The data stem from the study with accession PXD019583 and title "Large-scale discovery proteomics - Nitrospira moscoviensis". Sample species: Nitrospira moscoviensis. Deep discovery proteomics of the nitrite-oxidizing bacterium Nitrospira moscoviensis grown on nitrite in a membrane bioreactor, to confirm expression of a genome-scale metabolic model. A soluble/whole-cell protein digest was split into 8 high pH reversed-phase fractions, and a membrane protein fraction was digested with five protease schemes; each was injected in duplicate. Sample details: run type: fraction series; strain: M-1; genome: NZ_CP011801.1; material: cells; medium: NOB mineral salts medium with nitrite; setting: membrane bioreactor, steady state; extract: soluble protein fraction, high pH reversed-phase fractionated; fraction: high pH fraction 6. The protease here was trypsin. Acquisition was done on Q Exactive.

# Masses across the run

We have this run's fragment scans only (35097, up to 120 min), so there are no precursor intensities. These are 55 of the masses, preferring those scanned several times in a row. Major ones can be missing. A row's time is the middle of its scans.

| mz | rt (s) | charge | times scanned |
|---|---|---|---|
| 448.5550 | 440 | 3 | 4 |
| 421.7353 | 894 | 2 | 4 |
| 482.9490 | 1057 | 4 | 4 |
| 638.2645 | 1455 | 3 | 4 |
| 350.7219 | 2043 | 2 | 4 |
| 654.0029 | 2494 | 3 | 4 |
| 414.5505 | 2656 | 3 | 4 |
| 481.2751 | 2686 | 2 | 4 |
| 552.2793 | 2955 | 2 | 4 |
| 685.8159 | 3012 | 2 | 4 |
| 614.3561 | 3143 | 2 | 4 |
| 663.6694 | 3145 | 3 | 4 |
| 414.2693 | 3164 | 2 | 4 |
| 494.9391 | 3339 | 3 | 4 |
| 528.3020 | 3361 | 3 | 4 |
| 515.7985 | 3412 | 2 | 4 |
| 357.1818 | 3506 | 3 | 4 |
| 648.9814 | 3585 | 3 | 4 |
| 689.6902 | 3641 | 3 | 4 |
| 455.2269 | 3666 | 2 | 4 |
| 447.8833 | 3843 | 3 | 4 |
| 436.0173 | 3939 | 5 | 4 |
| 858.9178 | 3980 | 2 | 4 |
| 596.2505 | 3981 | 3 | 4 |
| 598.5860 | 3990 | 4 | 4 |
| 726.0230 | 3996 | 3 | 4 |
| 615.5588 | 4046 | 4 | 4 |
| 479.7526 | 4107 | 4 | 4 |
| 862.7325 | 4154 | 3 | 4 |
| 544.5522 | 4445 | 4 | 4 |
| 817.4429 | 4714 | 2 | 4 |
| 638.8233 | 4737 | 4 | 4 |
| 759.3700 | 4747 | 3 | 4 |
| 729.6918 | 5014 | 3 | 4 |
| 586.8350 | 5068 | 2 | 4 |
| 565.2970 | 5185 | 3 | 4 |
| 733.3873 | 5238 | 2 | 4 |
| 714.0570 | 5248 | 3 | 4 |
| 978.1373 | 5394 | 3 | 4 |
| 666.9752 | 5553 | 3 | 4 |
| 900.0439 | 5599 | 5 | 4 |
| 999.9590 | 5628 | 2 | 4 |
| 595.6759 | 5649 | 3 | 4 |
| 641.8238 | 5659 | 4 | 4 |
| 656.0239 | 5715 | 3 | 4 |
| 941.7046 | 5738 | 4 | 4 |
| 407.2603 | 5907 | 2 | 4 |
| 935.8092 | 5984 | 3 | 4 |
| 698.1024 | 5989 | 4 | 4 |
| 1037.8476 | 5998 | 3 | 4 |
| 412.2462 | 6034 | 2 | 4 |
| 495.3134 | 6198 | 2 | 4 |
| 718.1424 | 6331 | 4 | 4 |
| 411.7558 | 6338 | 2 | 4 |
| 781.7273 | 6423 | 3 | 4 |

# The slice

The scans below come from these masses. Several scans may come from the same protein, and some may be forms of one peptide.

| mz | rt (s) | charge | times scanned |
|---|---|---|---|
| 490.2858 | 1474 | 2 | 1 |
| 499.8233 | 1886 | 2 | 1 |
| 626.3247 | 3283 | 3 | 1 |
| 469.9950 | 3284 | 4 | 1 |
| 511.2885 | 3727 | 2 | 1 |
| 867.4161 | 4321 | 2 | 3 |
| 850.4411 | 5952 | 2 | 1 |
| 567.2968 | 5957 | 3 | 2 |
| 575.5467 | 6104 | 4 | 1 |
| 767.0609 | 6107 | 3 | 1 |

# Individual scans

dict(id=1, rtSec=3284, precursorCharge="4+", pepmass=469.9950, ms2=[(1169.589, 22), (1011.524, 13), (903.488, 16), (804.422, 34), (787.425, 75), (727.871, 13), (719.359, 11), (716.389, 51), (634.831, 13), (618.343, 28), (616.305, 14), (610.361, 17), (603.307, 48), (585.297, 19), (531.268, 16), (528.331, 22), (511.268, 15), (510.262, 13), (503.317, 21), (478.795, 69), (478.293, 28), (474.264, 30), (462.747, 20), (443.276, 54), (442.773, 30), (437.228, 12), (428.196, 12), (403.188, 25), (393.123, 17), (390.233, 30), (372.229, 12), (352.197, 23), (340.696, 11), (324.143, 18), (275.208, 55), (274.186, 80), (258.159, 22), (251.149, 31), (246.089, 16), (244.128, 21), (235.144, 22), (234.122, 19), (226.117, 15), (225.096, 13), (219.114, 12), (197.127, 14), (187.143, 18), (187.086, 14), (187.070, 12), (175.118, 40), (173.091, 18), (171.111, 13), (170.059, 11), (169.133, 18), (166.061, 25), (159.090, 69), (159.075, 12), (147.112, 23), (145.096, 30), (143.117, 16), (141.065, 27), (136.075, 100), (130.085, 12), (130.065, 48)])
Possible identities:
  ATIHWVSASHAIEAEVR | almost certain
Source protein: Glutamine--tRNA ligase (glnS, A0A0K2GIC4)
Peaks accounted for: 175.118 [y1], 274.186 [y2], 474.264 [y4], 603.307 [y5], 716.389 [y6], 787.425 [y7], 462.747 [y8++], 1011.524 [y9], 1169.589 [y11], 585.297 [y11++], 634.831 [y12++], 727.871 [y13++], 531.268 [y14+++], 173.091 [b2], 719.359 [y13-NH3++], 145.096 [a2], 352.197 [internal TIH], 437.228 [internal IHW], 159.090 [immonium W]

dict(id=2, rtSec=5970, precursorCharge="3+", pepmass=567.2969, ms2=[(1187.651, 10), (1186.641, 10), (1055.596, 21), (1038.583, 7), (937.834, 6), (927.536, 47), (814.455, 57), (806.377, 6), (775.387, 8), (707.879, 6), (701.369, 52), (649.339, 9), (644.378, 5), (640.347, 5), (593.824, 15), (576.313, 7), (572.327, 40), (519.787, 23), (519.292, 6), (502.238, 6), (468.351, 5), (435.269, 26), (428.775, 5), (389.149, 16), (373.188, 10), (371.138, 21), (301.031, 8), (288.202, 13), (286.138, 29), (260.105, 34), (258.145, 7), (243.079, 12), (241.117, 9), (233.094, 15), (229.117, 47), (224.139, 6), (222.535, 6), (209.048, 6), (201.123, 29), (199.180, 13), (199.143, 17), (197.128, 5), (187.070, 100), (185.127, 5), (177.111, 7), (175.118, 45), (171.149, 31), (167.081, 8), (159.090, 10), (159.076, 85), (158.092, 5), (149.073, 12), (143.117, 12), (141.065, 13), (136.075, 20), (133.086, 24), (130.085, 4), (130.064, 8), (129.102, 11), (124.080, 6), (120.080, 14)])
Possible identities:
  DAVVEMQLLEHFIR | almost certain
Source protein: Glutamine--tRNA ligase (glnS, A0A0K2GIC4)
Peaks accounted for: 175.118 [y1], 288.202 [y2], 435.269 [y3], 572.327 [y4], 701.369 [y5], 814.455 [y6], 927.536 [y7], 1055.596 [y8], 1186.641 [y9], 593.824 [y9++], 707.879 [y11++], 187.070 [b2], 286.138 [b3], 158.092 [y1-NH3], 519.292 [y8-H2O++], 519.787 [y8-NH3++], 649.339 [y10-H2O++], 159.076 [a2], 258.145 [a3], 171.149 [internal VV-CO], 199.143 [internal VV], 201.123 [internal VE-CO], 229.117 [internal VE], 260.105 [internal MQ], 371.138 [internal EMQ-H2O], 373.188 [internal MQL], 389.149 [internal EMQ], 120.080 [immonium F], 1187.651 [y9 isotope]

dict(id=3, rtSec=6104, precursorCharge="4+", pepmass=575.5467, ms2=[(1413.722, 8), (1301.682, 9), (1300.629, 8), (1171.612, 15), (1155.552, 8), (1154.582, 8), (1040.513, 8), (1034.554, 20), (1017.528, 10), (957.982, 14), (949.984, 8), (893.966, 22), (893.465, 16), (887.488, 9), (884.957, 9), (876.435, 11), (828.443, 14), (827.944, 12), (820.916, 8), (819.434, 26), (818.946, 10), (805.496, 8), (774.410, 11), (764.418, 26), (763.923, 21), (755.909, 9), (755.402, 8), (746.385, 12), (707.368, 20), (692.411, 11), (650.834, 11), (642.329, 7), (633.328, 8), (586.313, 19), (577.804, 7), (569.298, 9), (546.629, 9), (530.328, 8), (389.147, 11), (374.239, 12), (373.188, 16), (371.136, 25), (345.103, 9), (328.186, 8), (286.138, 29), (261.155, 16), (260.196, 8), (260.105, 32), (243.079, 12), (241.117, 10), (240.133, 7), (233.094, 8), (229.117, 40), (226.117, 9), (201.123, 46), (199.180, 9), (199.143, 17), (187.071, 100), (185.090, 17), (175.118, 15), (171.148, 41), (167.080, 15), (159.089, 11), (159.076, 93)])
Compared with scan 2, the neutral mass is about 599.29 Da heavier. Shared peaks include scan 2's b2 and b3. Moved by the same mass, divided by the ion's charge: that scan's y1 to 774.410 (y6 here), y2 to 887.488 (y7 here), y3 to 1034.554 (y8 here), y4 to 1171.612 (y9 here), y9++ to 893.465 (y14++ here).
Possible identities:
  DAVVEMQLLEHFIREDLNK | almost certain
Source protein: Glutamine--tRNA ligase (glnS, A0A0K2GIC4)
Peaks accounted for: 261.155 [y2], 374.239 [y3], 774.410 [y6], 887.488 [y7], 1034.554 [y8], 1171.612 [y9], 586.313 [y9++], 650.834 [y10++], 707.368 [y11++], 763.923 [y12++], 827.944 [y13++], 893.465 [y14++], 957.982 [y15++], 187.071 [b2], 286.138 [b3], 1017.528 [y8-NH3], 1154.582 [y9-NH3], 577.804 [y9-NH3++], 755.402 [y12-NH3++], 818.946 [y13-H2O++], 819.434 [y13-NH3++], 884.957 [y14-NH3++], 159.076 [a2], 171.148 [internal VV-CO], 199.143 [internal VV], 201.123 [internal VE-CO], 229.117 [internal VE], 260.105 [internal MQ], 328.186 [internal VVE], 371.136 [internal EMQ-H2O], 373.188 [internal MQL], 389.147 [internal EMQ], 755.909 [y12-NH3++ isotope], 764.418 [y12++ isotope], 828.443 [y13++ isotope], 893.966 [y14++ isotope]

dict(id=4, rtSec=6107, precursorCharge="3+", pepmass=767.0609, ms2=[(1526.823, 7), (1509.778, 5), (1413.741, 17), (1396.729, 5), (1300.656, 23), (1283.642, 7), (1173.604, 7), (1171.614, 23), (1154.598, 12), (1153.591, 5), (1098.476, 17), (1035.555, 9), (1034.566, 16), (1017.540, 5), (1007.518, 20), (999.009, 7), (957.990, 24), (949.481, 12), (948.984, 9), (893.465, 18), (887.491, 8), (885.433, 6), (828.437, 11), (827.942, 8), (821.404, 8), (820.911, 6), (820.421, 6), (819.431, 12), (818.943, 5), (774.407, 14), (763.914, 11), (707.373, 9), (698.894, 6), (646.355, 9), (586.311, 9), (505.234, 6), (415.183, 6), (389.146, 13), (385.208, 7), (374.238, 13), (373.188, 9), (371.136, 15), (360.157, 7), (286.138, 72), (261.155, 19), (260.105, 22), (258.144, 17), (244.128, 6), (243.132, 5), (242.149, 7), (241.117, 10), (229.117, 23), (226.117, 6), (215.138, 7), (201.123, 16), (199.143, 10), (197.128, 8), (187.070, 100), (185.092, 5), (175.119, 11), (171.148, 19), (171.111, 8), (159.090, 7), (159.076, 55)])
The same neutral mass as scan 3, at another charge and at about the same time. Shared peaks include that scan's y8, y9, y9++, y11++, y12++, y13++, y14++ and y15++.
Possible identities:
  DAVVEMQLLEHFIREDLNK | almost certain
Source protein: Glutamine--tRNA ligase (glnS, A0A0K2GIC4)
Peaks accounted for: 261.155 [y2], 374.238 [y3], 774.407 [y6], 887.491 [y7], 1034.566 [y8], 1171.614 [y9], 586.311 [y9++], 1300.656 [y10], 1413.741 [y11], 707.373 [y11++], 1526.823 [y12], 763.914 [y12++], 827.942 [y13++], 893.465 [y14++], 957.990 [y15++], 1007.518 [y16++], 187.070 [b2], 286.138 [b3], 385.208 [b4], 244.128 [y2-NH3], 1017.540 [y8-NH3], 1154.598 [y9-NH3], 1283.642 [y10-NH3], 818.943 [y13-H2O++], 819.431 [y13-NH3++], 948.984 [y15-H2O++], 949.481 [y15-NH3++], 999.009 [y16-NH3++], 159.076 [a2], 258.144 [a3], 171.111 [internal AV], 171.148 [internal VV-CO], 199.143 [internal VV], 201.123 [internal VE-CO], 215.138 [internal LE-CO], 229.117 [internal VE], 242.149 [internal QL], 243.132 [internal LE], 260.105 [internal MQ], 360.157 [internal VEM], 371.136 [internal EMQ-H2O], 373.188 [internal MQL], 389.146 [internal EMQ], 828.437 [y13++ isotope]

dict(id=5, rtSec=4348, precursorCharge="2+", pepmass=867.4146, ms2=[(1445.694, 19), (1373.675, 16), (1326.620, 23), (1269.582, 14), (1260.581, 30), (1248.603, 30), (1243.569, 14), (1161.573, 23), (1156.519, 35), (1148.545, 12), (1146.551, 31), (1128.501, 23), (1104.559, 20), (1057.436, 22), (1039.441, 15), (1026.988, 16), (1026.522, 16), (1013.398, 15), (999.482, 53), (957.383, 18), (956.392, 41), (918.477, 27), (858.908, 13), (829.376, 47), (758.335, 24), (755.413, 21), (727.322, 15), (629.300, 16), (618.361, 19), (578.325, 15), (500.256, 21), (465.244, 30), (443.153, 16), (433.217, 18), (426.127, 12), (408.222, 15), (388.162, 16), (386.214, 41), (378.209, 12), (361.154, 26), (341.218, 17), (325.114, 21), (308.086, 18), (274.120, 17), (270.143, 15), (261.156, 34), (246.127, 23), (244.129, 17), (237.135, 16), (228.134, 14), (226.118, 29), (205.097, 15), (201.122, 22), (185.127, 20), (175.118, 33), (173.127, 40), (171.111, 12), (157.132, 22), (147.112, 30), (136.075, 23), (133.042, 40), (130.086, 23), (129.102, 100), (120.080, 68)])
Possible identities:
  SIC(+57.02)LNFGIAEENPGGR | almost certain
Source protein: Glutamine--tRNA ligase (glnS, A0A0K2GIC4)
Peaks accounted for: 175.118 [y1], 386.214 [y4], 500.256 [y5], 629.300 [y6], 758.335 [y7], 829.376 [y8], 999.482 [y10], 1146.551 [y11], 1260.581 [y12], 1373.675 [y13], 201.122 [b2], 361.154 [b3], 1243.569 [y12-NH3], 173.127 [a2], 858.908 [parent-NH3++], 388.162 [internal C(+57.02)LN], 120.080 [immonium F], 133.042 [immonium C(cam)]
Further peaks fit a co-eluting peptide: RFEMYNDTVLGFNK, 2+, precursor 867.42. Ions: 147.112 [y1], 261.156 [y2], 408.222 [y3], 433.217 [b3], 465.244 [y4], 578.325 [y5], 727.322 [b5], 956.392 [b7], 1057.436 [b8], 1269.582 [b10]

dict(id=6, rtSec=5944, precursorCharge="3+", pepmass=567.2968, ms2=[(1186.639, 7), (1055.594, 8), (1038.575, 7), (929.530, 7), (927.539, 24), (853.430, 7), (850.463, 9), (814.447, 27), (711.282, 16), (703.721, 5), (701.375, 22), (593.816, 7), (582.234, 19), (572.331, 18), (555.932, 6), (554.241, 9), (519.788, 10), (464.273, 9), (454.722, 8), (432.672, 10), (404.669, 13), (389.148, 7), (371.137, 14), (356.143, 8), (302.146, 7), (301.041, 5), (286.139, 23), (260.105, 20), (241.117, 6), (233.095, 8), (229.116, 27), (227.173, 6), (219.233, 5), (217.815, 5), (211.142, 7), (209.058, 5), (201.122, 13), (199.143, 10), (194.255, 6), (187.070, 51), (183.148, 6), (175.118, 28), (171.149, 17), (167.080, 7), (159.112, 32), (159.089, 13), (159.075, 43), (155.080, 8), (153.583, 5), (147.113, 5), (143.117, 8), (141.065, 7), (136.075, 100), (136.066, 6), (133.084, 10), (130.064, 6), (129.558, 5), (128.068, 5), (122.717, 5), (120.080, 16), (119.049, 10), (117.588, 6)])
Same precursor as scan 2 and at about the same time. Recurring here: scan 2's y1, y4, y5, y6, y7, y8, y9 and y9++.
Possible identities:
  DAVVEMQLLEHFIR | almost certain
Source protein: Glutamine--tRNA ligase (glnS, A0A0K2GIC4)
Peaks accounted for: 175.118 [y1], 572.331 [y4], 701.375 [y5], 814.447 [y6], 927.539 [y7], 464.273 [y7++], 1055.594 [y8], 1186.639 [y9], 593.816 [y9++], 187.070 [b2], 286.139 [b3], 1038.575 [y8-NH3], 519.788 [y8-NH3++], 159.075 [a2], 371.137 [internal EMQ-H2O], 389.148 [internal EMQ], 120.080 [immonium F]

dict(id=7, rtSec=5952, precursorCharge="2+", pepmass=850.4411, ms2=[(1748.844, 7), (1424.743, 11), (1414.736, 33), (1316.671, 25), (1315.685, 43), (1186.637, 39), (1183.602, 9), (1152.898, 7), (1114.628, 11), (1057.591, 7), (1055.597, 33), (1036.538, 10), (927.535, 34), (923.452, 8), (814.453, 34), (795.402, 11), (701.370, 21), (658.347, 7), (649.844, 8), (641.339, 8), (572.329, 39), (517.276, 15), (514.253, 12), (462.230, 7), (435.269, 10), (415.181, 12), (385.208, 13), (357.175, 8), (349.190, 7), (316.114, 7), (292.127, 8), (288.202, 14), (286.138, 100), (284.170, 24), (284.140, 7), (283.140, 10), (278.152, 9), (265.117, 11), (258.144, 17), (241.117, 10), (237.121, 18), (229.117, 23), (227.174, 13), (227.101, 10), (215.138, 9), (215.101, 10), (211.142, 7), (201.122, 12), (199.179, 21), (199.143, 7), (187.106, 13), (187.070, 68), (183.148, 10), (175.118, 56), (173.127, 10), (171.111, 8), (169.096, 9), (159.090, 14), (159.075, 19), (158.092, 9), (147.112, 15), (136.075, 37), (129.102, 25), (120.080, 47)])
Same neutral mass as scan 6, in a different charge state and at about the same time. The peaks in common include that scan's b3, y1, y4, y5, y6, y7, y8 and y9.
Possible identities:
  DAVVEMQLLEHFIR | almost certain
Source protein: Glutamine--tRNA ligase (glnS, A0A0K2GIC4)
Peaks accounted for: 175.118 [y1], 288.202 [y2], 435.269 [y3], 572.329 [y4], 701.370 [y5], 814.453 [y6], 927.535 [y7], 1055.597 [y8], 1186.637 [y9], 1315.685 [y10], 658.347 [y10++], 1414.736 [y11], 187.070 [b2], 286.138 [b3], 385.208 [b4], 514.253 [b5], 158.092 [y1-NH3], 159.075 [a2], 258.144 [a3], 171.111 [internal AV], 199.143 [internal VV], 199.179 [internal LL-CO], 201.122 [internal VE-CO], 227.174 [internal LL], 229.117 [internal VE], 120.080 [immonium F]

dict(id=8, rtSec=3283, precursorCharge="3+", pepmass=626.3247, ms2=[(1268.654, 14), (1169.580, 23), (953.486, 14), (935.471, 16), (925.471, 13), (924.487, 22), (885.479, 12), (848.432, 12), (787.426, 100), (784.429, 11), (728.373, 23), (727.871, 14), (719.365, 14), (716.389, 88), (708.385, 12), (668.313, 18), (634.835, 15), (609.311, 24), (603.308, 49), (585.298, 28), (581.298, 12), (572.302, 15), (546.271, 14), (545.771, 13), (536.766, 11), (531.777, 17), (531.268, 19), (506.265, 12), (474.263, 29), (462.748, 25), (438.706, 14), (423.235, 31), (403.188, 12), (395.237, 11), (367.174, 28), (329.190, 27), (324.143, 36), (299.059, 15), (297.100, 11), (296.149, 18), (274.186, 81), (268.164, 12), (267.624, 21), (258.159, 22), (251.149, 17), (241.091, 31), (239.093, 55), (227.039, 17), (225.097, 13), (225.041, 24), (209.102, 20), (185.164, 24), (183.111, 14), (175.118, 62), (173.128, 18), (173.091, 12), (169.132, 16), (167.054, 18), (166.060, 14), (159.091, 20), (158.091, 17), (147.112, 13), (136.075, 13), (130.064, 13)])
The same neutral mass as scan 1, at another charge and at about the same time. The peaks in common include that scan's y6, y7, y8++, y11, y11++, y12++, y13++ and y14+++.
Possible identities:
  ATIHWVSASHAIEAEVR | almost certain
Source protein: Glutamine--tRNA ligase (glnS, A0A0K2GIC4)
Peaks accounted for: 175.118 [y1], 274.186 [y2], 474.263 [y4], 603.308 [y5], 716.389 [y6], 787.426 [y7], 924.487 [y8], 462.748 [y8++], 506.265 [y9++], 1169.580 [y11], 585.298 [y11++], 1268.654 [y12], 634.835 [y12++], 727.871 [y13++], 531.268 [y14+++], 173.091 [b2], 423.235 [b4], 609.311 [b5], 708.385 [b6], 953.486 [b9], 545.771 [b10++], 581.298 [b11++], 158.091 [y1-NH3], 719.365 [y13-NH3++], 268.164 [b3-H2O], 848.432 [b8-H2O], 935.471 [b9-H2O], 536.766 [b10-H2O++], 395.237 [a4], 209.102 [internal HA], 225.097 [internal SH], 251.149 [internal IH], 296.149 [internal HW-CO], 324.143 [internal HW], 367.174 [internal ASHA], 159.091 [immonium W], 546.271 [b10++ isotope], 728.373 [y13++ isotope]

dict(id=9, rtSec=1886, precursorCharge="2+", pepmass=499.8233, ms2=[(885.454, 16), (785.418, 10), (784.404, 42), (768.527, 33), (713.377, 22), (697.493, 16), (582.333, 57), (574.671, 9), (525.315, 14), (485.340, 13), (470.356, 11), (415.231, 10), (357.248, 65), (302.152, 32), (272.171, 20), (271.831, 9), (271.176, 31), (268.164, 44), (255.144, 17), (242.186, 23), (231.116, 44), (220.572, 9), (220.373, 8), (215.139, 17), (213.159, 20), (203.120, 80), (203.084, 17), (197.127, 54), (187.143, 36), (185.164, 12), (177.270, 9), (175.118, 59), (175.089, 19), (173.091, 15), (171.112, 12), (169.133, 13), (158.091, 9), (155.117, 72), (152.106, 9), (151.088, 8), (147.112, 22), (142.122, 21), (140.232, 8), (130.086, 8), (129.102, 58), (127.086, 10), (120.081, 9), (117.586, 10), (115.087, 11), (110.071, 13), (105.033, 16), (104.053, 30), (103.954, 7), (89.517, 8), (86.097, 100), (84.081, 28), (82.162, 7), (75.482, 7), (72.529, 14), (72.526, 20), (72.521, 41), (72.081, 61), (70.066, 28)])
Possible identities:
  VMAVLKPLK | almost certain
Source protein: Glutamine--tRNA ligase (glnS, A0A0K2GIC4)
Peaks accounted for: 147.112 [y1], 357.248 [y3], 485.340 [y4], 697.493 [y6], 768.527 [y7], 231.116 [b2], 302.152 [b3], 129.102 [y1-H2O], 130.086 [y1-NH3], 242.186 [y2-H2O], 203.120 [a2], 70.066 [immonium P], 72.081 [immonium V], 84.081 [immonium K-NH3], 86.097 [immonium L/I], 104.053 [immonium M]
Further peaks fit a co-eluting peptide: LTAMGGPVPR, 2+, precursor 499.77. Ions: 175.118 [y1], 215.139 [b2], 272.171 [y2], 525.315 [y5], 582.333 [y6], 713.377 [y7], 885.454 [y9]

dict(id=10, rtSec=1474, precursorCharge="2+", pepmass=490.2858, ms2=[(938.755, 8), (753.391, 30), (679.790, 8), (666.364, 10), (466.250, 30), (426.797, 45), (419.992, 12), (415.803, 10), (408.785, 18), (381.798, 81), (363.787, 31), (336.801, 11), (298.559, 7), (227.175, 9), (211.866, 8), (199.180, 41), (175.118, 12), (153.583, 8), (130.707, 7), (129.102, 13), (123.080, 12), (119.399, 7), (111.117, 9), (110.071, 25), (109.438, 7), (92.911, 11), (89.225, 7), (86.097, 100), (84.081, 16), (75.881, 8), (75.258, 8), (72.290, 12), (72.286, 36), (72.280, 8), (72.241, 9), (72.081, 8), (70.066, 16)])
Possible identities:
  LLSSLPGHR | almost certain
Source protein: Putative DeoR-family transcriptional regulator (NITMOv2_4137, A0A0K2GI39)
Peaks accounted for: 175.118 [y1], 466.250 [y4], 666.364 [y6], 753.391 [y7], 227.175 [b2], 199.180 [a2], 70.066 [immonium P], 86.097 [immonium L/I], 110.071 [immonium H]

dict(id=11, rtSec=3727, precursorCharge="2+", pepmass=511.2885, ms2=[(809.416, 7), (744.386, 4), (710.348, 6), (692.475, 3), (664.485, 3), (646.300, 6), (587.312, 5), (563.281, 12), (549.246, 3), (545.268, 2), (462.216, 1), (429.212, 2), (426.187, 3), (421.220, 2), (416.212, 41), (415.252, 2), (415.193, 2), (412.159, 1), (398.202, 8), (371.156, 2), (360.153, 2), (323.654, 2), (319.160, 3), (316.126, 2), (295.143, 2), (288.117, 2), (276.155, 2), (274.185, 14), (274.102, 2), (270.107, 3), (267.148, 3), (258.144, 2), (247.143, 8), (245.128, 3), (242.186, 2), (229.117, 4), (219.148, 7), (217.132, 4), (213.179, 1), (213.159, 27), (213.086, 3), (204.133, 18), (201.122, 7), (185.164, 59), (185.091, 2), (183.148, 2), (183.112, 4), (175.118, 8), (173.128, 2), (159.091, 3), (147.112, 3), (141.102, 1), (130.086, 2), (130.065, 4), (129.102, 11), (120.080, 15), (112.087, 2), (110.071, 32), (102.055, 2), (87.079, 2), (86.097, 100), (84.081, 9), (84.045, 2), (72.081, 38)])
Possible identities:
  VIVFFPDGK | almost certain
Source protein: Uncharacterized protein (NITMOv2_4282, A0A0K2GIG8)
Peaks accounted for: 147.112 [y1], 204.133 [y2], 319.160 [y3], 416.212 [y4], 563.281 [y5], 710.348 [y6], 809.416 [y7], 213.159 [b2], 129.102 [y1-H2O], 130.086 [y1-NH3], 398.202 [y4-H2O], 545.268 [y5-H2O], 185.164 [a2], 185.091 [internal PD-CO], 213.086 [internal PD], 217.132 [internal FP-CO], 219.148 [internal VF-CO], 245.128 [internal FP], 247.143 [internal VF], 267.148 [internal FF-CO], 270.107 [internal PDG], 295.143 [internal FF], 360.153 [internal FPD], 72.081 [immonium V], 84.081 [immonium K-NH3], 86.097 [immonium L/I], 120.080 [immonium F]

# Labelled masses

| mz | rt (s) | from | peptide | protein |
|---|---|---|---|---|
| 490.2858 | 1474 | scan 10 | LLSSLPGHR | Putative DeoR-family transcriptional regulator (A0A0K2GI39) |
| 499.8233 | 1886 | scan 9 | VMAVLKPLK | glnS |
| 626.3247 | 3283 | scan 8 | ATIHWVSASHAIEAEVR | glnS |
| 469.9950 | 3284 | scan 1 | ATIHWVSASHAIEAEVR | glnS |
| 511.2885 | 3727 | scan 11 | VIVFFPDGK | Uncharacterized protein (A0A0K2GIG8) |
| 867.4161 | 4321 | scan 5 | SIC(+57.02)LNFGIAEENPGGR | glnS |
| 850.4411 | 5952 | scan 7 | DAVVEMQLLEHFIR | glnS |
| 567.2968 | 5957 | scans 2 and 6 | DAVVEMQLLEHFIR | glnS |
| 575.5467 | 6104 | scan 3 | DAVVEMQLLEHFIREDLNK | glnS |
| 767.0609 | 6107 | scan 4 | DAVVEMQLLEHFIREDLNK | glnS |

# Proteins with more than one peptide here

- Scans 1, 2, 3, 4, 5, 6, 7, 8 and 9: 5 peptides of Glutamine--tRNA ligase (glnS, A0A0K2GIC4). These scans cover residues 49-64, 323-341, 346-354 and 460-476 of its 566 residues.